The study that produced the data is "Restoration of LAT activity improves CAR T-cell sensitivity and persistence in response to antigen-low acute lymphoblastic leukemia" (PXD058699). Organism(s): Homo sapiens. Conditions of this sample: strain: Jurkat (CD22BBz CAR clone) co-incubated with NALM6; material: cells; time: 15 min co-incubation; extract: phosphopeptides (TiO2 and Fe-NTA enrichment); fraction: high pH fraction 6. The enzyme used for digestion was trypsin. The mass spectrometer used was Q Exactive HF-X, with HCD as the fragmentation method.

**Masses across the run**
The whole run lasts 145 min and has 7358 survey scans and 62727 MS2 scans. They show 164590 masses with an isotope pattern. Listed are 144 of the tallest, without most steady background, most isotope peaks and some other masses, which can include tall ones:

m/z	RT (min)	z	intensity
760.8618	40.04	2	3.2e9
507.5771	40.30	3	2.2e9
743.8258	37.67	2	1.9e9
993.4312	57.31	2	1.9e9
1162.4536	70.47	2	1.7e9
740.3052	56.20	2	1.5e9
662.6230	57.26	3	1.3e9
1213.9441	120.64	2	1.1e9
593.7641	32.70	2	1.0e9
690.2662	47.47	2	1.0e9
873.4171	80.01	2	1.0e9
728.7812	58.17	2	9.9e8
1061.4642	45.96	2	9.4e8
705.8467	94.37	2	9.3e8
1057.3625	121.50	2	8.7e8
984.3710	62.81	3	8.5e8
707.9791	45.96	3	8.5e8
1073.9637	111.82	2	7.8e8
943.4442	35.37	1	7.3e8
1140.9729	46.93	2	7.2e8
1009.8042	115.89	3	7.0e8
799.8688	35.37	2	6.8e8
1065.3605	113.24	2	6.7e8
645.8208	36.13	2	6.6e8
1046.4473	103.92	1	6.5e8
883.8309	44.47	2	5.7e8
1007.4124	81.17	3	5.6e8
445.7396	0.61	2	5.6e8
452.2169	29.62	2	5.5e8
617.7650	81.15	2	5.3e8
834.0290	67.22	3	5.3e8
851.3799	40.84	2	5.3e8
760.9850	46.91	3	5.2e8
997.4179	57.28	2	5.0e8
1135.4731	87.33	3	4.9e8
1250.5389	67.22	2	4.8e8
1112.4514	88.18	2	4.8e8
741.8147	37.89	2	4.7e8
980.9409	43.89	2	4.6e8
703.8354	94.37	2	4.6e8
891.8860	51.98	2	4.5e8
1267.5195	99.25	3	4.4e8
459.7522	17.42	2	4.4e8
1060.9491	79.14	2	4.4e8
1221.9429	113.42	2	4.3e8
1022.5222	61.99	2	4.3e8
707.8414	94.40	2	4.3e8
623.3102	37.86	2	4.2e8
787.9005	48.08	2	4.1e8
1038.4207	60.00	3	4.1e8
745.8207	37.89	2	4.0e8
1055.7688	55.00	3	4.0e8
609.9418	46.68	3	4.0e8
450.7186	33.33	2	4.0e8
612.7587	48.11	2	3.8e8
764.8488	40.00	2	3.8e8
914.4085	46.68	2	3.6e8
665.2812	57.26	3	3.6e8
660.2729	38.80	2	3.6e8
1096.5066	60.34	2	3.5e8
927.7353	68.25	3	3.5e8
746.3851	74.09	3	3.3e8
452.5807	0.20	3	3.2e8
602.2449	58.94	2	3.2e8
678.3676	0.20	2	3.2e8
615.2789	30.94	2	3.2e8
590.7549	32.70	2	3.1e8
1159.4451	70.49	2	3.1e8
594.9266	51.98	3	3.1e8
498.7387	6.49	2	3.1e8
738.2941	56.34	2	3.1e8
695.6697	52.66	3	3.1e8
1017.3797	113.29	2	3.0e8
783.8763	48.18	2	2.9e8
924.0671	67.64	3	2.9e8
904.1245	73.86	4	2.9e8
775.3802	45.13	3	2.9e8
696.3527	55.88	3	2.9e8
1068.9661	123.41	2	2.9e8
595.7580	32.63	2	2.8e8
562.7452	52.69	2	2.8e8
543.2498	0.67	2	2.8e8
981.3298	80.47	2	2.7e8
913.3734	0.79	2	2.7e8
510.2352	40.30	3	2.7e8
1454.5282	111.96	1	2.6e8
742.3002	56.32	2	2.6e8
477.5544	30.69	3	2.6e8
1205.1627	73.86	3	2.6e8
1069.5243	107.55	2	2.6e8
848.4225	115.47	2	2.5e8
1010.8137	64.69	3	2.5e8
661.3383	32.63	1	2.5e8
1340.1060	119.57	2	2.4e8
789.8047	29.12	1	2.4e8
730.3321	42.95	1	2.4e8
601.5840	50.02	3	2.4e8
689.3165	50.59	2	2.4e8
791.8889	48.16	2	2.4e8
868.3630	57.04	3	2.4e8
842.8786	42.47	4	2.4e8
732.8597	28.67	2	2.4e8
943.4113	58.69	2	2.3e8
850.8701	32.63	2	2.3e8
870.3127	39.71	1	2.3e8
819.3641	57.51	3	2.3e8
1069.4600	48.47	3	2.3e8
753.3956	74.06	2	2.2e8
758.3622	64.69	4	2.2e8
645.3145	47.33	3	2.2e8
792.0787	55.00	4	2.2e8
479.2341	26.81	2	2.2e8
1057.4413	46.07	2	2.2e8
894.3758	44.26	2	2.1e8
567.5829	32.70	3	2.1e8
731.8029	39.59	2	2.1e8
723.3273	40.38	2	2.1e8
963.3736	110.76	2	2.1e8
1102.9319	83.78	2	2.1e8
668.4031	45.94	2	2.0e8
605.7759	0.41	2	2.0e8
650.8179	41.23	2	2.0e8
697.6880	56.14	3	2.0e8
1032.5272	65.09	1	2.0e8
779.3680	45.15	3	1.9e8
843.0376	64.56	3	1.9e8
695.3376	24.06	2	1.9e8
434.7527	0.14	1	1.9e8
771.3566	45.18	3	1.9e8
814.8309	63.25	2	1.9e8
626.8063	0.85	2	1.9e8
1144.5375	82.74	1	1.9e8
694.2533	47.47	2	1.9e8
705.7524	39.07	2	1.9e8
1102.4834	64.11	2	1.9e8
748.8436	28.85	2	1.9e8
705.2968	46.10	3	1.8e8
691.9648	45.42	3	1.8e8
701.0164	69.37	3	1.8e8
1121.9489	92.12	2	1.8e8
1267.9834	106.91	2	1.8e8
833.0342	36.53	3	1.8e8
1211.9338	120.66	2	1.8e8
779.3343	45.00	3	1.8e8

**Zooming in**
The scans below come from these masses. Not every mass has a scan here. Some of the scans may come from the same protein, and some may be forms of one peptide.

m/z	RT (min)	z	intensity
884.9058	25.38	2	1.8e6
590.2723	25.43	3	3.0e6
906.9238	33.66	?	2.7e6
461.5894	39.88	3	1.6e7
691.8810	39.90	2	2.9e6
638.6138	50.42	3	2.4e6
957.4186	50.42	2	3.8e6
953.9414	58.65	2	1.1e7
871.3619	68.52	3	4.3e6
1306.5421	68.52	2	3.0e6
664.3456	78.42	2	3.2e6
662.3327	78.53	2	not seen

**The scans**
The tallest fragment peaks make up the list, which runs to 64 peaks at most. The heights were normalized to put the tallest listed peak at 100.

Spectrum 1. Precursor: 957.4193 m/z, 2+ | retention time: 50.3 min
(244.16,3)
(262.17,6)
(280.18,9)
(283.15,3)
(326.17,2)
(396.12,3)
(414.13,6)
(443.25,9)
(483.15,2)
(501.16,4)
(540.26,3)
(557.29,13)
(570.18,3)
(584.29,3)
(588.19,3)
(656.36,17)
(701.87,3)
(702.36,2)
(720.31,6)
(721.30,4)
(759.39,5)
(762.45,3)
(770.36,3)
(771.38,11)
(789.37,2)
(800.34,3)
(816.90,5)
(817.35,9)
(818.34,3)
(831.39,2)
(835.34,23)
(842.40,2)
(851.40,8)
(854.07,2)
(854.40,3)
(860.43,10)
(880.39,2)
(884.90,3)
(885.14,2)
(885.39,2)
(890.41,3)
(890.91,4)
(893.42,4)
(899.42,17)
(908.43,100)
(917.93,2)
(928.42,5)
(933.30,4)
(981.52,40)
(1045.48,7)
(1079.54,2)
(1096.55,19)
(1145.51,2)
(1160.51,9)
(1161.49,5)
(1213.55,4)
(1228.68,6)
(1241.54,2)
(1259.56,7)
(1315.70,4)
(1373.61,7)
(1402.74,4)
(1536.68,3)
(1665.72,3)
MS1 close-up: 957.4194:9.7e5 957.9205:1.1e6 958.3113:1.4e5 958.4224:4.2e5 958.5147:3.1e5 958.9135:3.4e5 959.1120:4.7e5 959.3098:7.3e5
Call: GGS[Phospho]DDSSK[Label:2H(4)]DPIDVNYEK[Label:2H(4)]
Est. probability: 0.99
Alternative assignments: n/a
From: Poly [ADP-ribose] polymerase 1 (PARP1, P09874)
Fragment ions:
(244.16,3) (unknown)
(262.17,6) (y2-H2O+)
(280.18,9) (y2+)
(283.15,3) (unknown)
(326.17,2) (int. DPI)
(396.12,3) (unknown)
(414.13,6) (b5-H3PO4+)
(443.25,9) (y3+)
(483.15,2) (unknown)
(501.16,4) (b6-H3PO4+)
(540.26,3) (y4-NH3+)
(557.29,13) (y4+)
(570.18,3) (unknown)
(584.29,3) (unknown)
(588.19,3) (b7-H3PO4+)
(656.36,17) (y5+)
(701.87,3) (y12++)
(702.36,2) (unknown)
(720.31,6) (b8-H3PO4+)
(721.30,4) (unknown)
(759.39,5) (y13++)
(762.45,3) (unknown)
(770.36,3) (unknown)
(771.38,11) (y6+)
(789.37,2) (unknown)
(800.34,3) (unknown)
(816.90,5) (y14++)
(817.35,9) (unknown)
(818.34,3) (unknown)
(831.39,2) (unknown)
(835.34,23) (b9-H3PO4+)
(842.40,2) (unknown)
(851.40,8) (y15-H3PO4++)
(854.07,2) (unknown)
(854.40,3) (unknown)
(860.43,10) (unknown)
(880.39,2) (unknown)
(884.90,3) (unknown)
(885.14,2) (unknown)
(885.39,2) (unknown)
(890.41,3) (unknown)
(890.91,4) (unknown)
(893.42,4) (unknown)
(899.42,17) (unknown)
(908.43,100) (precursor-H3PO4++)
(917.93,2) (unknown)
(928.42,5) (unknown)
(933.30,4) (b9+)
(981.52,40) (y8+)
(1045.48,7) (b11-H3PO4+)
(1079.54,2) (y9-NH3+)
(1096.55,19) (y9+)
(1145.51,2) (unknown)
(1160.51,9) (b12-H3PO4+)
(1161.49,5) (unknown)
(1213.55,4) (unknown)
(1228.68,6) (y10+)
(1241.54,2) (unknown)
(1259.56,7) (b13-H3PO4+)
(1315.70,4) (y11+)
(1373.61,7) (b14-H3PO4+)
(1402.74,4) (y12+)
(1536.68,3) (b15-H3PO4+)
(1665.72,3) (b16-H3PO4+)

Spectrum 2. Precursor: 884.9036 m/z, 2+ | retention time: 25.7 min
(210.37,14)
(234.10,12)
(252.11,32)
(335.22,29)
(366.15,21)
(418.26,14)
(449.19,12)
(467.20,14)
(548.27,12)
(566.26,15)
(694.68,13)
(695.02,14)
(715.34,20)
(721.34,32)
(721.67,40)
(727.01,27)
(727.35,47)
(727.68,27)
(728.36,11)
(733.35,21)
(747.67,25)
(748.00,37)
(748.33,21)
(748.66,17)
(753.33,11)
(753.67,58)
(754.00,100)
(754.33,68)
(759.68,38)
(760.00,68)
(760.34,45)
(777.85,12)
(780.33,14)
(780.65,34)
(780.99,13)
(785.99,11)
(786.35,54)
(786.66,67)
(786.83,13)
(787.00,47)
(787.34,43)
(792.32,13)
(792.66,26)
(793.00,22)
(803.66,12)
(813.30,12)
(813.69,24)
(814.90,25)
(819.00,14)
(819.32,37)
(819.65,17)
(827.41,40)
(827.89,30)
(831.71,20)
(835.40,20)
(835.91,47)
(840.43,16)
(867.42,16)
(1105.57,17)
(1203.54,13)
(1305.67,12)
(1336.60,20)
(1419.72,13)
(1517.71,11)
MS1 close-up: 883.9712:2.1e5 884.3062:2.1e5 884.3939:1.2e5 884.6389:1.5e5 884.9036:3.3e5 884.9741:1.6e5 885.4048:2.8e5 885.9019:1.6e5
Call: GGHNTVNQC[Carbamidomethyl]LTAT[Phospho]PSK[Label:2H(4)]
Est. probability: 0.65
Alternative assignments: GGHNTVNQC[Carbamidomethyl]LT[Phospho]ATPSK[Label:2H(4)] (confidence 0.15); something else (confidence 0.20)
Same sequence; the site is what is uncertain.
From: Zinc finger protein 107 (ZNF107, Q9UII5), if the peptide is right
Fragment ions (best match):
(210.37,14) (unknown)
(234.10,12) (b3-H2O+)
(252.11,32) (b3+)
(335.22,29) (y3+)
(366.15,21) (b4+)
(418.26,14) (y4-H3PO4+)
(449.19,12) (b5-H2O+)
(467.20,14) (b5+)
(548.27,12) (b6-H2O+)
(566.26,15) (b6+)
(694.68,13) (unknown)
(695.02,14) (unknown)
(715.34,20) (unknown)
(721.34,32) (unknown)
(721.67,40) (unknown)
(727.01,27) (unknown)
(727.35,47) (unknown)
(727.68,27) (unknown)
(728.36,11) (unknown)
(733.35,21) (unknown)
(747.67,25) (unknown)
(748.00,37) (unknown)
(748.33,21) (unknown)
(748.66,17) (unknown)
(753.33,11) (unknown)
(753.67,58) (unknown)
(754.00,100) (unknown)
(754.33,68) (unknown)
(759.68,38) (unknown)
(760.00,68) (unknown)
(760.34,45) (unknown)
(777.85,12) (unknown)
(780.33,14) (unknown)
(780.65,34) (unknown)
(780.99,13) (unknown)
(785.99,11) (unknown)
(786.35,54) (unknown)
(786.66,67) (unknown)
(786.83,13) (unknown)
(787.00,47) (unknown)
(787.34,43) (unknown)
(792.32,13) (unknown)
(792.66,26) (unknown)
(793.00,22) (unknown)
(803.66,12) (unknown)
(813.30,12) (unknown)
(813.69,24) (unknown)
(814.90,25) (unknown)
(819.00,14) (unknown)
(819.32,37) (unknown)
(819.65,17) (unknown)
(827.41,40) (unknown)
(827.89,30) (y14++)
(831.71,20) (unknown)
(835.40,20) (unknown)
(835.91,47) (precursor-H3PO4++)
(840.43,16) (unknown)
(867.42,16) (unknown)
(1105.57,17) (y10-H3PO4+)
(1203.54,13) (y10+)
(1305.67,12) (y12-H3PO4+)
(1336.60,20) (b13-H3PO4+)
(1419.72,13) (y13-H3PO4+)
(1517.71,11) (y13+)

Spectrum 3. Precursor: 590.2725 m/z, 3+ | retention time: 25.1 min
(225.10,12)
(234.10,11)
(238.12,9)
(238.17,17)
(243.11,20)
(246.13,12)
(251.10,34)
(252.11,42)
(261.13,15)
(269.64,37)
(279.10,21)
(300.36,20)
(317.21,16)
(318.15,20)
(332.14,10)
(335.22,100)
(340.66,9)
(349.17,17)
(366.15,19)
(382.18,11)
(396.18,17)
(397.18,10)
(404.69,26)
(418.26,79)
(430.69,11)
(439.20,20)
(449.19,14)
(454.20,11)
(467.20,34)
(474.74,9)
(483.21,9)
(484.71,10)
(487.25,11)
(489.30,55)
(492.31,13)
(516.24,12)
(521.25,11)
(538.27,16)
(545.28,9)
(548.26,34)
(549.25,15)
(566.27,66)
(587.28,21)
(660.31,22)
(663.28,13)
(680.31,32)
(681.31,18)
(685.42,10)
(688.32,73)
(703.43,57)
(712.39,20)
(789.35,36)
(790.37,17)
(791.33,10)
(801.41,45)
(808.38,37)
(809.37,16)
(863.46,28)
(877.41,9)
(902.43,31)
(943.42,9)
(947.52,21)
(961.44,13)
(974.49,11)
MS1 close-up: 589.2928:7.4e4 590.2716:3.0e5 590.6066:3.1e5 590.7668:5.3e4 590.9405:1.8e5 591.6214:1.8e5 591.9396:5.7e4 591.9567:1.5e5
Call: GGHNTVNQC[Carbamidomethyl]LTAT[Phospho]PSK[Label:2H(4)]
Est. probability: 0.95
Alternative assignments: n/a
From: Zinc finger protein 107 (ZNF107, Q9UII5)
Fragment ions:
(225.10,12) (b5-H2O++)
(234.10,11) (b5++)
(238.12,9) (unknown)
(238.17,17) (y2+)
(243.11,20) (int. NQ)
(246.13,12) (unknown)
(251.10,34) (unknown)
(252.11,42) (b3+)
(261.13,15) (unknown)
(269.64,37) (unknown)
(279.10,21) (unknown)
(300.36,20) (unknown)
(317.21,16) (y3-H2O+)
(318.15,20) (unknown)
(332.14,10) (b7-NH3++)
(335.22,100) (y3+)
(340.66,9) (b7++)
(349.17,17) (unknown)
(366.15,19) (b4+)
(382.18,11) (unknown)
(396.18,17) (b8-NH3++)
(397.18,10) (unknown)
(404.69,26) (b8++)
(418.26,79) (y4-H3PO4+)
(430.69,11) (unknown)
(439.20,20) (unknown)
(449.19,14) (b5-H2O+)
(454.20,11) (unknown)
(467.20,34) (b5+)
(474.74,9) (unknown)
(483.21,9) (unknown)
(484.71,10) (b9++)
(487.25,11) (unknown)
(489.30,55) (y5-H3PO4+)
(492.31,13) (unknown)
(516.24,12) (y4+)
(521.25,11) (unknown)
(538.27,16) (a6+)
(545.28,9) (unknown)
(548.26,34) (b6-H2O+)
(549.25,15) (unknown)
(566.27,66) (b6+)
(587.28,21) (y5+)
(660.31,22) (unknown)
(663.28,13) (b7-NH3+)
(680.31,32) (b7+)
(681.31,18) (unknown)
(685.42,10) (unknown)
(688.32,73) (y6+)
(703.43,57) (y7-H3PO4+)
(712.39,20) (unknown)
(789.35,36) (unknown)
(790.37,17) (b8-H2O+)
(791.33,10) (b8-NH3+)
(801.41,45) (y7+)
(808.38,37) (b8+)
(809.37,16) (unknown)
(863.46,28) (y8-H3PO4+)
(877.41,9) (unknown)
(902.43,31) (unknown)
(943.42,9) (y8-H2O+)
(947.52,21) (unknown)
(961.44,13) (y8+)
(974.49,11) (unknown)

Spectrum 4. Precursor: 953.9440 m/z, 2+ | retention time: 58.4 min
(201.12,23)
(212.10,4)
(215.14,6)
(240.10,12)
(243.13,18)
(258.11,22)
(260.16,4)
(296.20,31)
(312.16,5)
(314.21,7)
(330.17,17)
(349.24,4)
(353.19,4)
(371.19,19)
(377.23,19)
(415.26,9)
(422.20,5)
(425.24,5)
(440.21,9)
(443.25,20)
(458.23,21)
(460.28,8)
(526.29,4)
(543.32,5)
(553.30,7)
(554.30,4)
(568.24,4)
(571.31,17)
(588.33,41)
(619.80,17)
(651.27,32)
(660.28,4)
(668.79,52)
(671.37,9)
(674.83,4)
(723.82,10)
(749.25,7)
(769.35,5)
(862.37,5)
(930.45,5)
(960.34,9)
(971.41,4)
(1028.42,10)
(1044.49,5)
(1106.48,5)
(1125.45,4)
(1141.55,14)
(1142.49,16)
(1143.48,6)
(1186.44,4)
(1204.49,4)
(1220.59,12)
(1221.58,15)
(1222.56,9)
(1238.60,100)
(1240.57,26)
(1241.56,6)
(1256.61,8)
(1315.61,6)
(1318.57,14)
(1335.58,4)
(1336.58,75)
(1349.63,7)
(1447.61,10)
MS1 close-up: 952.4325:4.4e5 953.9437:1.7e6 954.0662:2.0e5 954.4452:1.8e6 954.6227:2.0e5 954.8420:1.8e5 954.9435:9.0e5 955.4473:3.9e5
Call: ISLEQPPNGSDT[Phospho]PNPEK[Label:2H(4)]
Est. probability: 0.98
Alternative assignments: n/a
From: Probable ATP-dependent RNA helicase DDX20 (DDX20, Q9UHI6)
Fragment ions:
(201.12,23) (b2+)
(212.10,4) (int. PN)
(215.14,6) (int. LE-CO)
(240.10,12) (int. EQ-H2O)
(243.13,18) (int. LE)
(258.11,22) (int. EQ)
(260.16,4) (unknown)
(296.20,31) (b3-H2O+)
(312.16,5) (int. SLE-H2O)
(314.21,7) (b3+)
(330.17,17) (int. SLE)
(349.24,4) (unknown)
(353.19,4) (int. LEQ-H2O)
(371.19,19) (int. LEQ)
(377.23,19) (y3+)
(415.26,9) (a4+)
(422.20,5) (unknown)
(425.24,5) (b4-H2O+)
(440.21,9) (unknown)
(443.25,20) (b4+)
(458.23,21) (int. SLEQ)
(460.28,8) (unknown)
(526.29,4) (unknown)
(543.32,5) (a5+)
(553.30,7) (b5-H2O+)
(554.30,4) (unknown)
(568.24,4) (int. PPNGSD)
(571.31,17) (b5+)
(588.33,41) (y5+)
(619.80,17) (y12-H3PO4++)
(651.27,32) (unknown)
(660.28,4) (y12-NH3++)
(668.79,52) (y12++)
(671.37,9) (y6-H3PO4+)
(674.83,4) (unknown)
(723.82,10) (y13-H2O++)
(749.25,7) (unknown)
(769.35,5) (y6+)
(862.37,5) (unknown)
(930.45,5) (y9-H3PO4+)
(960.34,9) (unknown)
(971.41,4) (y8+)
(1028.42,10) (y9+)
(1044.49,5) (y10-H3PO4+)
(1106.48,5) (unknown)
(1125.45,4) (y10-NH3+)
(1141.55,14) (y11-H3PO4+)
(1142.49,16) (unknown)
(1143.48,6) (unknown)
(1186.44,4) (unknown)
(1204.49,4) (unknown)
(1220.59,12) (unknown)
(1221.58,15) (b12-H3PO4+)
(1222.56,9) (unknown)
(1238.60,100) (y12-H3PO4+)
(1240.57,26) (unknown)
(1241.56,6) (unknown)
(1256.61,8) (unknown)
(1315.61,6) (unknown)
(1318.57,14) (y12-H2O+)
(1335.58,4) (unknown)
(1336.58,75) (y12+)
(1349.63,7) (unknown)
(1447.61,10) (y13-NH3+)

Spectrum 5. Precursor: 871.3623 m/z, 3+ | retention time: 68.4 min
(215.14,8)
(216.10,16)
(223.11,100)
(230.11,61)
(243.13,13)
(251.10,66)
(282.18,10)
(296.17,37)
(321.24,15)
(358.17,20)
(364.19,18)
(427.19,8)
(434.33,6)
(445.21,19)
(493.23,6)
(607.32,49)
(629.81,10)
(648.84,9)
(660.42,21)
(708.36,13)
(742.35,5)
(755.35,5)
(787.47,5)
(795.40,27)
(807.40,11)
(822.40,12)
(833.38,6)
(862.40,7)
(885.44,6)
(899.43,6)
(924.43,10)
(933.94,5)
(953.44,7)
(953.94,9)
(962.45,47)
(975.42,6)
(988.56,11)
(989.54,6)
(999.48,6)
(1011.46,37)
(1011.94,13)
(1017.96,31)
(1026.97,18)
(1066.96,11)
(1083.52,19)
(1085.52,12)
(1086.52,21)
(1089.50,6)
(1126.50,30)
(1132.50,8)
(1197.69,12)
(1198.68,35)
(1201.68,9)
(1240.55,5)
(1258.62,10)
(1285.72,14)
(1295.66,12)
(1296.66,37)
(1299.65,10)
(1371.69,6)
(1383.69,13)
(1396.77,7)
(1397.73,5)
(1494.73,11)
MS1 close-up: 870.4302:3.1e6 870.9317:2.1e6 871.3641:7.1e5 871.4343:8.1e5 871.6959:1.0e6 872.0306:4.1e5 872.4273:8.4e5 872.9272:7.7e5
Call: SYLEGS[Phospho]S[Phospho]DNQLK[Label:2H(4)]DSESTPVDDR[Label:13C(6)]
Est. probability: 0.99
Alternative assignments: n/a
From: Probable ATP-dependent RNA helicase DDX20 (DDX20, Q9UHI6)
Fragment ions:
(215.14,8) (int. LE-CO)
(216.10,16) (unknown)
(223.11,100) (a2+)
(230.11,61) (unknown)
(243.13,13) (int. LE)
(251.10,66) (b2+)
(282.18,10) (unknown)
(296.17,37) (y2+)
(321.24,15) (unknown)
(358.17,20) (unknown)
(364.19,18) (b3+)
(427.19,8) (unknown)
(434.33,6) (unknown)
(445.21,19) (unknown)
(493.23,6) (b4+)
(607.32,49) (y5+)
(629.81,10) (y11++)
(648.84,9) (unknown)
(660.42,21) (unknown)
(708.36,13) (y6+)
(742.35,5) (unknown)
(755.35,5) (unknown)
(787.47,5) (unknown)
(795.40,27) (y7+)
(807.40,11) (y14++)
(822.40,12) (unknown)
(833.38,6) (unknown)
(862.40,7) (unknown)
(885.44,6) (unknown)
(899.43,6) (y16-H3PO4++)
(924.43,10) (y8+)
(933.94,5) (unknown)
(953.44,7) (unknown)
(953.94,9) (unknown)
(962.45,47) (unknown)
(975.42,6) (unknown)
(988.56,11) (unknown)
(989.54,6) (unknown)
(999.48,6) (unknown)
(1011.46,37) (y9+)
(1011.94,13) (unknown)
(1017.96,31) (unknown)
(1026.97,18) (unknown)
(1066.96,11) (unknown)
(1083.52,19) (unknown)
(1085.52,12) (unknown)
(1086.52,21) (unknown)
(1089.50,6) (unknown)
(1126.50,30) (y10+)
(1132.50,8) (y20-H3PO4++)
(1197.69,12) (unknown)
(1198.68,35) (unknown)
(1201.68,9) (unknown)
(1240.55,5) (unknown)
(1258.62,10) (y11+)
(1285.72,14) (unknown)
(1295.66,12) (unknown)
(1296.66,37) (unknown)
(1299.65,10) (unknown)
(1371.69,6) (y12+)
(1383.69,13) (unknown)
(1396.77,7) (unknown)
(1397.73,5) (unknown)
(1494.73,11) (unknown)

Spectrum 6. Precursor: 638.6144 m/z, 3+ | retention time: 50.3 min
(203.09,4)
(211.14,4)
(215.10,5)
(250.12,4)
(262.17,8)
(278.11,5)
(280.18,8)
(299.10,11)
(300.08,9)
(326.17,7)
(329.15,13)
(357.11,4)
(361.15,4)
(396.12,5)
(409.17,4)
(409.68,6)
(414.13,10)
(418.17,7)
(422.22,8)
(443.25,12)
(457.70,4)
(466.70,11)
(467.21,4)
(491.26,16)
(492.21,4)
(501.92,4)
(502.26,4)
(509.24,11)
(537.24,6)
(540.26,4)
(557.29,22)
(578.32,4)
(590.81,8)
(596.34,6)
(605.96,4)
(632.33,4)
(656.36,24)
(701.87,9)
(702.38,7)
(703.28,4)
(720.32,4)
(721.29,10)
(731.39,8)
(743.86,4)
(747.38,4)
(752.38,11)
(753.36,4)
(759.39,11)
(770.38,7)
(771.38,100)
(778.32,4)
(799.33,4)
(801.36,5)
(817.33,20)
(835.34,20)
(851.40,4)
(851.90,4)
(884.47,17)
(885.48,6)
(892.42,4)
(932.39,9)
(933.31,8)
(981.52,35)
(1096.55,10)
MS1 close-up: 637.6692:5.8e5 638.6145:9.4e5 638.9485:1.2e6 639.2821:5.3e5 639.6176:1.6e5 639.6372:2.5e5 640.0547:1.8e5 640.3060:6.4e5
The same neutral mass as scan 1, in a different charge state and at about the same time. The peaks in common include that scan's y3+, y4+, y5+, y6+, y8+, y9+, y12++ and y13++.
Call: GGS[Phospho]DDSSK[Label:2H(4)]DPIDVNYEK[Label:2H(4)]
Est. probability: 0.98
Alternative assignments: n/a
From: Poly [ADP-ribose] polymerase 1 (PARP1, P09874)
Fragment ions:
(203.09,4) (unknown)
(211.14,4) (int. PI)
(215.10,5) (int. DV)
(250.12,4) (int. NY-CO)
(262.17,8) (y2-H2O+)
(278.11,5) (int. NY)
(280.18,8) (y2+)
(299.10,11) (b4-H3PO4+)
(300.08,9) (unknown)
(326.17,7) (int. DPI)
(329.15,13) (int. DVN)
(357.11,4) (unknown)
(361.15,4) (unknown)
(396.12,5) (unknown)
(409.17,4) (unknown)
(409.68,6) (unknown)
(414.13,10) (b5-H3PO4+)
(418.17,7) (b9-H3PO4++)
(422.22,8) (int. DSSK[Label:2H(4)])
(443.25,12) (y3+)
(457.70,4) (unknown)
(466.70,11) (b10-H3PO4++)
(467.21,4) (unknown)
(491.26,16) (y8++)
(492.21,4) (int. DVNY)
(501.92,4) (unknown)
(502.26,4) (unknown)
(509.24,11) (unknown)
(537.24,6) (unknown)
(540.26,4) (y4-NH3+)
(557.29,22) (y4+)
(578.32,4) (unknown)
(590.81,8) (unknown)
(596.34,6) (unknown)
(605.96,4) (precursor-H3PO4+++)
(632.33,4) (unknown)
(656.36,24) (y5+)
(701.87,9) (y12++)
(702.38,7) (unknown)
(703.28,4) (unknown)
(720.32,4) (b8-H3PO4+)
(721.29,10) (unknown)
(731.39,8) (unknown)
(743.86,4) (unknown)
(747.38,4) (unknown)
(752.38,11) (unknown)
(753.36,4) (unknown)
(759.39,11) (y13++)
(770.38,7) (unknown)
(771.38,100) (y6+)
(778.32,4) (unknown)
(799.33,4) (unknown)
(801.36,5) (unknown)
(817.33,20) (unknown)
(835.34,20) (b9-H3PO4+)
(851.40,4) (unknown)
(851.90,4) (unknown)
(884.47,17) (y7+)
(885.48,6) (unknown)
(892.42,4) (unknown)
(932.39,9) (b10-H3PO4+)
(933.31,8) (b9+)
(981.52,35) (y8+)
(1096.55,10) (y9+)

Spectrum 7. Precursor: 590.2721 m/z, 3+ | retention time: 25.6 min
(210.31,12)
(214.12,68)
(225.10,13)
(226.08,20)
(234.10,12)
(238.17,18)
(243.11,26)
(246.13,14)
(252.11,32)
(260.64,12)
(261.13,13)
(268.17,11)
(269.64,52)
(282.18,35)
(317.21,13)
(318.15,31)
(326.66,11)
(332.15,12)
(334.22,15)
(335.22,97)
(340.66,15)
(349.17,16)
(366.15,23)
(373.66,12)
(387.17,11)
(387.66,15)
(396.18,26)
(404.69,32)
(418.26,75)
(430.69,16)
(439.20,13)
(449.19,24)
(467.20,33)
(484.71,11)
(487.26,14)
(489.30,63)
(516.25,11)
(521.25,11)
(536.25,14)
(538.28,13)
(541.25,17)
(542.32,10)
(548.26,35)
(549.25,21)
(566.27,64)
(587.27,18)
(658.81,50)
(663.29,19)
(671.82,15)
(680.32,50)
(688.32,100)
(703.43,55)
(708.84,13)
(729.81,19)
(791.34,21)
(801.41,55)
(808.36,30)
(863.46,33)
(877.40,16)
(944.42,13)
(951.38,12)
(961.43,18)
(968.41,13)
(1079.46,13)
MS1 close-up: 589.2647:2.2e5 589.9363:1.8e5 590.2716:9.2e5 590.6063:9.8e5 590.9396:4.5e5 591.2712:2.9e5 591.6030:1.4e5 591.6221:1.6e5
Same precursor as scan 3 and at about the same time. Recurring here: that scan's b8++, b9++, y2+, y3+, y5+, y6+, y7+ and y8+.
Call: GGHNTVNQC[Carbamidomethyl]LTAT[Phospho]PSK[Label:2H(4)]
Est. probability: 0.98
Alternative assignments: n/a
From: Zinc finger protein 107 (ZNF107, Q9UII5)
Fragment ions:
(210.31,12) (unknown)
(214.12,68) (int. VN)
(225.10,13) (b5-H2O++)
(226.08,20) (unknown)
(234.10,12) (b5++)
(238.17,18) (y2+)
(243.11,26) (int. NQ)
(246.13,14) (unknown)
(252.11,32) (b3+)
(260.64,12) (unknown)
(261.13,13) (unknown)
(268.17,11) (unknown)
(269.64,52) (unknown)
(282.18,35) (unknown)
(317.21,13) (y3-H2O+)
(318.15,31) (unknown)
(326.66,11) (unknown)
(332.15,12) (b7-NH3++)
(334.22,15) (unknown)
(335.22,97) (y3+)
(340.66,15) (b7++)
(349.17,16) (unknown)
(366.15,23) (b4+)
(373.66,12) (unknown)
(387.17,11) (unknown)
(387.66,15) (unknown)
(396.18,26) (b8-NH3++)
(404.69,32) (b8++)
(418.26,75) (y4-H3PO4+)
(430.69,16) (unknown)
(439.20,13) (unknown)
(449.19,24) (b5-H2O+)
(467.20,33) (b5+)
(484.71,11) (b9++)
(487.26,14) (unknown)
(489.30,63) (y5-H3PO4+)
(516.25,11) (unknown)
(521.25,11) (unknown)
(536.25,14) (y9-H2O++)
(538.28,13) (a6+)
(541.25,17) (unknown)
(542.32,10) (unknown)
(548.26,35) (b6-H2O+)
(549.25,21) (unknown)
(566.27,64) (b6+)
(587.27,18) (y5+)
(658.81,50) (unknown)
(663.29,19) (b7-NH3+)
(671.82,15) (unknown)
(680.32,50) (b7+)
(688.32,100) (y6+)
(703.43,55) (y7-H3PO4+)
(708.84,13) (unknown)
(729.81,19) (unknown)
(791.34,21) (b8-NH3+)
(801.41,55) (y7+)
(808.36,30) (b8+)
(863.46,33) (y8-H3PO4+)
(877.40,16) (unknown)
(944.42,13) (y8-NH3+)
(951.38,12) (b9-NH3+)
(961.43,18) (y8+)
(968.41,13) (b9+)
(1079.46,13) (unknown)

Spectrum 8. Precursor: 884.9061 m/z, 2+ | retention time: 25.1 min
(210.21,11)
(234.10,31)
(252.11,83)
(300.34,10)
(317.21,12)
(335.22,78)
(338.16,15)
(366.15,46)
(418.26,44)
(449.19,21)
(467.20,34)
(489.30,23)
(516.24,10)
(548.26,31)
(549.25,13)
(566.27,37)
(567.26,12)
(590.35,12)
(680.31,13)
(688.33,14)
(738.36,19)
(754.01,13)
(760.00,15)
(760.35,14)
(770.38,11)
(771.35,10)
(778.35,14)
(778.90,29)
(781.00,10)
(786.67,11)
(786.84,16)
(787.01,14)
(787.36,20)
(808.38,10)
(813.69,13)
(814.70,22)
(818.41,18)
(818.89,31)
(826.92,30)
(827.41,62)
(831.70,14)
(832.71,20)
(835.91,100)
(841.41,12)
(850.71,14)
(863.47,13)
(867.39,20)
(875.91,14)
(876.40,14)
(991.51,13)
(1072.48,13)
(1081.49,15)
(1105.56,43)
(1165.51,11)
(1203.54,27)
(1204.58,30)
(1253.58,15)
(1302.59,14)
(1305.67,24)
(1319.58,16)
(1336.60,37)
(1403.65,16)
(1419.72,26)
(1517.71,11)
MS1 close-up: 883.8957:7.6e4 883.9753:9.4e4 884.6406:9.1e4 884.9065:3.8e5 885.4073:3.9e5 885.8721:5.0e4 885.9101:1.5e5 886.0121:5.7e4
The same neutral mass as scan 3, at another charge and at about the same time. Shared peaks include scan 3's b4+, b5+, b6+, b7+, b8+, y3+, y4+ and y6+.
Call: GGHNTVNQC[Carbamidomethyl]LTAT[Phospho]PSK[Label:2H(4)]
Est. probability: 0.95
Alternative assignments: n/a
From: Zinc finger protein 107 (ZNF107, Q9UII5)
Fragment ions:
(210.21,11) (unknown)
(234.10,31) (b3-H2O+)
(252.11,83) (b3+)
(300.34,10) (unknown)
(317.21,12) (y3-H2O+)
(335.22,78) (y3+)
(338.16,15) (a4+)
(366.15,46) (b4+)
(418.26,44) (y4-H3PO4+)
(449.19,21) (b5-H2O+)
(467.20,34) (b5+)
(489.30,23) (y5-H3PO4+)
(516.24,10) (y4+)
(548.26,31) (b6-H2O+)
(549.25,13) (b6-NH3+)
(566.27,37) (b6+)
(567.26,12) (unknown)
(590.35,12) (y6-H3PO4+)
(680.31,13) (b7+)
(688.33,14) (y6+)
(738.36,19) (unknown)
(754.01,13) (unknown)
(760.00,15) (unknown)
(760.35,14) (unknown)
(770.38,11) (unknown)
(771.35,10) (unknown)
(778.35,14) (unknown)
(778.90,29) (y14-H3PO4++)
(781.00,10) (unknown)
(786.67,11) (unknown)
(786.84,16) (unknown)
(787.01,14) (unknown)
(787.36,20) (unknown)
(808.38,10) (b8+)
(813.69,13) (unknown)
(814.70,22) (unknown)
(818.41,18) (unknown)
(818.89,31) (y14-H2O++)
(826.92,30) (unknown)
(827.41,62) (unknown)
(831.70,14) (unknown)
(832.71,20) (unknown)
(835.91,100) (precursor-H3PO4++)
(841.41,12) (unknown)
(850.71,14) (unknown)
(863.47,13) (y8-H3PO4+)
(867.39,20) (unknown)
(875.91,14) (precursor-H2O++)
(876.40,14) (precursor-NH3++)
(991.51,13) (y9-H3PO4+)
(1072.48,13) (y9-NH3+)
(1081.49,15) (b10+)
(1105.56,43) (y10-H3PO4+)
(1165.51,11) (b11-NH3+)
(1203.54,27) (y10+)
(1204.58,30) (unknown)
(1253.58,15) (b12+)
(1302.59,14) (y11+)
(1305.67,24) (y12-H3PO4+)
(1319.58,16) (unknown)
(1336.60,37) (b13-H3PO4+)
(1403.65,16) (y12+)
(1419.72,26) (y13-H3PO4+)
(1517.71,11) (y13+)

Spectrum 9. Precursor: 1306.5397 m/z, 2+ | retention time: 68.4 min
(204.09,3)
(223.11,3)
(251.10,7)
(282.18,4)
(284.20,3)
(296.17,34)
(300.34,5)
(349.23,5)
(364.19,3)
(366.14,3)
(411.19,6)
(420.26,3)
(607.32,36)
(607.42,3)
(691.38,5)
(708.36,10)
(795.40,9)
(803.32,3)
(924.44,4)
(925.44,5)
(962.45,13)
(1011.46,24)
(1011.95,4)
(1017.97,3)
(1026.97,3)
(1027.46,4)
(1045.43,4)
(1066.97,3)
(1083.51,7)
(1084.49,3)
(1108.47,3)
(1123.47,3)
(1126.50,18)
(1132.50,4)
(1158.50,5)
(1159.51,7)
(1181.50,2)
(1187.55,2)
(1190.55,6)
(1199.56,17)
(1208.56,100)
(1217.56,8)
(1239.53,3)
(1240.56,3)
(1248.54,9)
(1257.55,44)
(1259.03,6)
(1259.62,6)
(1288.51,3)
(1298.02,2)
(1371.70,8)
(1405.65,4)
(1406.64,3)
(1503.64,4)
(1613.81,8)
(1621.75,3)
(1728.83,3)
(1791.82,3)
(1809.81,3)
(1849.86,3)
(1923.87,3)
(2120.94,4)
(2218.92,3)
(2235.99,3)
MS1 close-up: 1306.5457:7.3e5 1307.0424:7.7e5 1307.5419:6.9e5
Same neutral mass as scan 5, at another charge and at about the same time. Shared peaks include that scan's y2+, y5+, y6+, y7+, y8+, y9+, y10+ and y12+.
Call: SYLEGS[Phospho]S[Phospho]DNQLK[Label:2H(4)]DSESTPVDDR[Label:13C(6)]
Est. probability: 0.98
Alternative assignments: n/a
From: Probable ATP-dependent RNA helicase DDX20 (DDX20, Q9UHI6)
Fragment ions:
(204.09,3) (unknown)
(223.11,3) (a2+)
(251.10,7) (b2+)
(282.18,4) (unknown)
(284.20,3) (unknown)
(296.17,34) (y2+)
(300.34,5) (unknown)
(349.23,5) (unknown)
(364.19,3) (b3+)
(366.14,3) (unknown)
(411.19,6) (y3+)
(420.26,3) (unknown)
(607.32,36) (y5+)
(607.42,3) (unknown)
(691.38,5) (unknown)
(708.36,10) (y6+)
(795.40,9) (y7+)
(803.32,3) (unknown)
(924.44,4) (y8+)
(925.44,5) (unknown)
(962.45,13) (unknown)
(1011.46,24) (y9+)
(1011.95,4) (unknown)
(1017.97,3) (unknown)
(1026.97,3) (unknown)
(1027.46,4) (unknown)
(1045.43,4) (unknown)
(1066.97,3) (unknown)
(1083.51,7) (unknown)
(1084.49,3) (unknown)
(1108.47,3) (y10-H2O+)
(1123.47,3) (unknown)
(1126.50,18) (y10+)
(1132.50,4) (y20-H3PO4++)
(1158.50,5) (unknown)
(1159.51,7) (unknown)
(1181.50,2) (y20++)
(1187.55,2) (unknown)
(1190.55,6) (unknown)
(1199.56,17) (unknown)
(1208.56,100) (unknown)
(1217.56,8) (unknown)
(1239.53,3) (unknown)
(1240.56,3) (unknown)
(1248.54,9) (unknown)
(1257.55,44) (precursor-H3PO4++)
(1259.03,6) (unknown)
(1259.62,6) (unknown)
(1288.51,3) (unknown)
(1298.02,2) (precursor-NH3++)
(1371.70,8) (y12+)
(1405.65,4) (unknown)
(1406.64,3) (unknown)
(1503.64,4) (b13-H3PO4+)
(1613.81,8) (y14+)
(1621.75,3) (unknown)
(1728.83,3) (y15+)
(1791.82,3) (unknown)
(1809.81,3) (unknown)
(1849.86,3) (unknown)
(1923.87,3) (unknown)
(2120.94,4) (unknown)
(2218.92,3) (b20-H3PO4+)
(2235.99,3) (unknown)

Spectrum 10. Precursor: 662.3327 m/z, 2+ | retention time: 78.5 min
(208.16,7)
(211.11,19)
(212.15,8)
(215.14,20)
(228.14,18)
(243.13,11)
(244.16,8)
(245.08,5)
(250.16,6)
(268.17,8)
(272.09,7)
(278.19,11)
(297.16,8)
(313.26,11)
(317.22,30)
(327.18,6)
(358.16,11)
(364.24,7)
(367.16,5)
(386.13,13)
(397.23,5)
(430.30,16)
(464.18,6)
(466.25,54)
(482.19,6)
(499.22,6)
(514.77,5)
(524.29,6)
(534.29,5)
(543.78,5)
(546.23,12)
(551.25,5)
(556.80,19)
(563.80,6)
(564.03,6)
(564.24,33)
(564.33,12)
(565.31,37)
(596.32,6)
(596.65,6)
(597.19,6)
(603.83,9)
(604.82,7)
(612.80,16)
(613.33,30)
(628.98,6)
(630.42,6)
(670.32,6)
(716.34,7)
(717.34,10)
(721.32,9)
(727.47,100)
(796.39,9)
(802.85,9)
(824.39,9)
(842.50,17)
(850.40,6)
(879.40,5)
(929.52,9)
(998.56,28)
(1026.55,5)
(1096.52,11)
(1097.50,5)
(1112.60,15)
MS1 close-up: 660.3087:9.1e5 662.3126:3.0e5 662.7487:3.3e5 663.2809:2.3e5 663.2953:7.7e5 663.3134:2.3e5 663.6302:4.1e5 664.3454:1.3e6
Call: LNS[Phospho]SDPSLIGLK
Est. probability: 0.95
Alternative assignments: n/a
From: Probable ATP-dependent RNA helicase DDX20 (DDX20, Q9UHI6)
Fragment ions:
(208.16,7) (unknown)
(211.11,19) (b2-NH3+)
(212.15,8) (unknown)
(215.14,20) (unknown)
(228.14,18) (b2+)
(243.13,11) (unknown)
(244.16,8) (unknown)
(245.08,5) (unknown)
(250.16,6) (unknown)
(268.17,8) (unknown)
(272.09,7) (unknown)
(278.19,11) (unknown)
(297.16,8) (b3-H3PO4+)
(313.26,11) (unknown)
(317.22,30) (y3+)
(327.18,6) (unknown)
(358.16,11) (unknown)
(364.24,7) (y7++)
(367.16,5) (unknown)
(386.13,13) (unknown)
(397.23,5) (unknown)
(430.30,16) (y4+)
(464.18,6) (unknown)
(466.25,54) (unknown)
(482.19,6) (unknown)
(499.22,6) (b5-H3PO4+)
(514.77,5) (unknown)
(524.29,6) (unknown)
(534.29,5) (unknown)
(543.78,5) (unknown)
(546.23,12) (unknown)
(551.25,5) (unknown)
(556.80,19) (y11-H3PO4++)
(563.80,6) (unknown)
(564.03,6) (unknown)
(564.24,33) (unknown)
(564.33,12) (unknown)
(565.31,37) (unknown)
(596.32,6) (unknown)
(596.65,6) (unknown)
(597.19,6) (b5+)
(603.83,9) (unknown)
(604.82,7) (unknown)
(612.80,16) (unknown)
(613.33,30) (unknown)
(628.98,6) (unknown)
(630.42,6) (y6+)
(670.32,6) (unknown)
(716.34,7) (unknown)
(717.34,10) (unknown)
(721.32,9) (unknown)
(727.47,100) (y7+)
(796.39,9) (b8-H3PO4+)
(802.85,9) (unknown)
(824.39,9) (unknown)
(842.50,17) (y8+)
(850.40,6) (unknown)
(879.40,5) (unknown)
(929.52,9) (y9+)
(998.56,28) (y10-H3PO4+)
(1026.55,5) (unknown)
(1096.52,11) (y10+)
(1097.50,5) (unknown)
(1112.60,15) (y11-H3PO4+)

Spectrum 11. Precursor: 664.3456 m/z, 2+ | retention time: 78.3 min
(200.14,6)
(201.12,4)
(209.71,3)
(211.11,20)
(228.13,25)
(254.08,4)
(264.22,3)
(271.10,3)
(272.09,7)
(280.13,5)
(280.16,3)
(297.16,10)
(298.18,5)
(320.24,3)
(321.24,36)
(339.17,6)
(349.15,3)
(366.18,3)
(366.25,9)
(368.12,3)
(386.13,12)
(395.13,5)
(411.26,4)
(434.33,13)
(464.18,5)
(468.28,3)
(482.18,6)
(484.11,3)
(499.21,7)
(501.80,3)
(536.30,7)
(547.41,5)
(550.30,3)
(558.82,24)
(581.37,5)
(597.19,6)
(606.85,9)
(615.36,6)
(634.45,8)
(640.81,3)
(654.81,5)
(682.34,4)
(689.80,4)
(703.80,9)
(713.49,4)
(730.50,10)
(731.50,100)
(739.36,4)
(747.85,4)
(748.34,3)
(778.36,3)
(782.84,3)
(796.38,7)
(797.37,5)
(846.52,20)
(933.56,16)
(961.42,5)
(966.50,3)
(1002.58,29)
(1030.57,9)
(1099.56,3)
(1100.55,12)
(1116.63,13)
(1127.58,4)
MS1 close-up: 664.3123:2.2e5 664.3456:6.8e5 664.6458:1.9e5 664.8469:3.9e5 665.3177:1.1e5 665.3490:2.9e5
Against scan 10, this peptide measures about 4.03 Da heavier. The peaks in common include scan 10's b2+ and b5+. Moved by the same mass, divided by the ion's charge: scan 10's y3+ to 321.24, y4+ to 434.33, y6+ to 634.45, y7+ to 731.50, y7++ to 366.25.
Call: LNS[Phospho]SDPSLIGLK[Label:2H(4)]
Est. probability: 0.99
Alternative assignments: n/a
From: Probable ATP-dependent RNA helicase DDX20 (DDX20, Q9UHI6)
Fragment ions:
(200.14,6) (a2+)
(201.12,4) (int. SL)
(209.71,3) (unknown)
(211.11,20) (b2-NH3+)
(228.13,25) (b2+)
(254.08,4) (unknown)
(264.22,3) (y2+)
(271.10,3) (unknown)
(272.09,7) (unknown)
(280.13,5) (unknown)
(280.16,3) (int. PSL-H2O)
(297.16,10) (b3-H3PO4+)
(298.18,5) (int. PSL)
(320.24,3) (unknown)
(321.24,36) (y3+)
(339.17,6) (unknown)
(349.15,3) (unknown)
(366.18,3) (unknown)
(366.25,9) (y7++)
(368.12,3) (unknown)
(386.13,12) (unknown)
(395.13,5) (b3+)
(411.26,4) (int. PSLI)
(434.33,13) (y4+)
(464.18,5) (unknown)
(468.28,3) (int. PSLIG)
(482.18,6) (unknown)
(484.11,3) (int. NS[Phospho]SD)
(499.21,7) (b5-H3PO4+)
(501.80,3) (y10-H3PO4++)
(536.30,7) (unknown)
(547.41,5) (y5+)
(550.30,3) (unknown)
(558.82,24) (y11-H3PO4++)
(581.37,5) (int. PSLIGL)
(597.19,6) (b5+)
(606.85,9) (unknown)
(615.36,6) (precursor-H3PO4++)
(634.45,8) (y6+)
(640.81,3) (unknown)
(654.81,5) (unknown)
(682.34,4) (unknown)
(689.80,4) (unknown)
(703.80,9) (unknown)
(713.49,4) (y7-H2O+)
(730.50,10) (unknown)
(731.50,100) (y7+)
(739.36,4) (unknown)
(747.85,4) (unknown)
(748.34,3) (unknown)
(778.36,3) (unknown)
(782.84,3) (unknown)
(796.38,7) (b8-H3PO4+)
(797.37,5) (unknown)
(846.52,20) (y8+)
(933.56,16) (y9+)
(961.42,5) (unknown)
(966.50,3) (b10-H3PO4+)
(1002.58,29) (y10-H3PO4+)
(1030.57,9) (unknown)
(1099.56,3) (unknown)
(1100.55,12) (y10+)
(1116.63,13) (y11-H3PO4+)
(1127.58,4) (unknown)

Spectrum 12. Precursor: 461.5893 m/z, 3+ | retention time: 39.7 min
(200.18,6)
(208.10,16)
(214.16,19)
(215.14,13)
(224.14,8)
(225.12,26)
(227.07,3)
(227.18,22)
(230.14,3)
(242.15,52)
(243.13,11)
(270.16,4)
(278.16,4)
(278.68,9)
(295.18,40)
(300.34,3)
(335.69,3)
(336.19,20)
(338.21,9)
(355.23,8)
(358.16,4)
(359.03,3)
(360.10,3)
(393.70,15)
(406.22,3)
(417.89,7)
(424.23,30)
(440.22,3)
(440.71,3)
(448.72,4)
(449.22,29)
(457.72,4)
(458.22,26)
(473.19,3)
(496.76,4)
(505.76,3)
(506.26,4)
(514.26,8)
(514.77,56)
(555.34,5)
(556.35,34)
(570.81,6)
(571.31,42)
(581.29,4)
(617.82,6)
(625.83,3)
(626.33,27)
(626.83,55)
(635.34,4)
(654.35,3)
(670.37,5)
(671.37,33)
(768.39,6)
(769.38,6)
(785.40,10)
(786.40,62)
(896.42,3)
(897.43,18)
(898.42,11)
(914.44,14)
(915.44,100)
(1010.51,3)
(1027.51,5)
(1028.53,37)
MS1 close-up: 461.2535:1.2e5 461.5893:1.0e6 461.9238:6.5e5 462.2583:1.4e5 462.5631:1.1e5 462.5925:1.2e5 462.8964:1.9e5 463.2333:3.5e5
Call: LQLLEDDK[Label:2H(4)]ENR[Label:13C(6)]
Est. probability: 0.99
Alternative assignments: n/a
From: Poly [ADP-ribose] polymerase 1 (PARP1, P09874)
Fragment ions:
(200.18,6) (unknown)
(208.10,16) (unknown)
(214.16,19) (a2+)
(215.14,13) (unknown)
(224.14,8) (b2-H2O+)
(225.12,26) (b2-NH3+)
(227.07,3) (unknown)
(227.18,22) (int. LL)
(230.14,3) (unknown)
(242.15,52) (b2+)
(243.13,11) (unknown)
(270.16,4) (y4-NH3++)
(278.16,4) (y2-NH3+)
(278.68,9) (y4++)
(295.18,40) (y2+)
(300.34,3) (unknown)
(335.69,3) (unknown)
(336.19,20) (y5++)
(338.21,9) (b3-NH3+)
(355.23,8) (b3+)
(358.16,4) (int. LED)
(359.03,3) (unknown)
(360.10,3) (int. EDD)
(393.70,15) (y6++)
(406.22,3) (y3-H2O+)
(417.89,7) (unknown)
(424.23,30) (y3+)
(440.22,3) (unknown)
(440.71,3) (unknown)
(448.72,4) (unknown)
(449.22,29) (y7-H2O++)
(457.72,4) (unknown)
(458.22,26) (y7++)
(473.19,3) (int. LEDD)
(496.76,4) (unknown)
(505.76,3) (y8-H2O++)
(506.26,4) (y8-H2O++ iso1)
(514.26,8) (unknown)
(514.77,56) (y8++)
(555.34,5) (unknown)
(556.35,34) (y4+)
(570.81,6) (unknown)
(571.31,42) (y9++)
(581.29,4) (unknown)
(617.82,6) (unknown)
(625.83,3) (unknown)
(626.33,27) (y10-H2O++)
(626.83,55) (y10-NH3++)
(635.34,4) (y10++)
(654.35,3) (y5-NH3+)
(670.37,5) (unknown)
(671.37,33) (y5+)
(768.39,6) (y6-H2O+)
(769.38,6) (unknown)
(785.40,10) (unknown)
(786.40,62) (y6+)
(896.42,3) (unknown)
(897.43,18) (y7-H2O+)
(898.42,11) (y7-NH3+)
(914.44,14) (unknown)
(915.44,100) (y7+)
(1010.51,3) (y8-H2O+)
(1027.51,5) (unknown)
(1028.53,37) (y8+)

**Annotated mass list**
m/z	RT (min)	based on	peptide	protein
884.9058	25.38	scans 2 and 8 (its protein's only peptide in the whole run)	GGHNTVNQC[Carbamidomethyl]LTAT[Phospho]PSK[Label:2H(4)]	ZNF107 (rests on one peptide)
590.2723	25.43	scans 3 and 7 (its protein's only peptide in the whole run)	GGHNTVNQC[Carbamidomethyl]LTAT[Phospho]PSK[Label:2H(4)]	ZNF107 (rests on one peptide)
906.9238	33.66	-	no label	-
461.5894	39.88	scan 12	LQLLEDDK[Label:2H(4)]ENR[Label:13C(6)]	PARP1
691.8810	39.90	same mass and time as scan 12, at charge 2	LQLLEDDK[Label:2H(4)]ENR[Label:13C(6)]	PARP1
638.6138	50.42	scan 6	GGS[Phospho]DDSSK[Label:2H(4)]DPIDVNYEK[Label:2H(4)]	PARP1
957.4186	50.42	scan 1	GGS[Phospho]DDSSK[Label:2H(4)]DPIDVNYEK[Label:2H(4)]	PARP1
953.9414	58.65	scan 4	ISLEQPPNGSDT[Phospho]PNPEK[Label:2H(4)]	DDX20
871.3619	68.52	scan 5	SYLEGS[Phospho]S[Phospho]DNQLK[Label:2H(4)]DSESTPVDDR[Label:13C(6)]	DDX20
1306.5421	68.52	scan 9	SYLEGS[Phospho]S[Phospho]DNQLK[Label:2H(4)]DSESTPVDDR[Label:13C(6)]	DDX20
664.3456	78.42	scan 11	LNS[Phospho]SDPSLIGLK[Label:2H(4)]	DDX20
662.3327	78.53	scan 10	LNS[Phospho]SDPSLIGLK	DDX20

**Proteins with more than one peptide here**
- Scans 1, 6 and 12: 2 peptides of Poly [ADP-ribose] polymerase 1 (PARP1, P09874). These scans cover residues 572-582 and 780-796 of its 1014 residues.
- Scans 4, 5, 9, 10 and 11: 3 peptides of Probable ATP-dependent RNA helicase DDX20 (DDX20, Q9UHI6). These scans cover residues 266-277 and 672-710 of its 824 residues.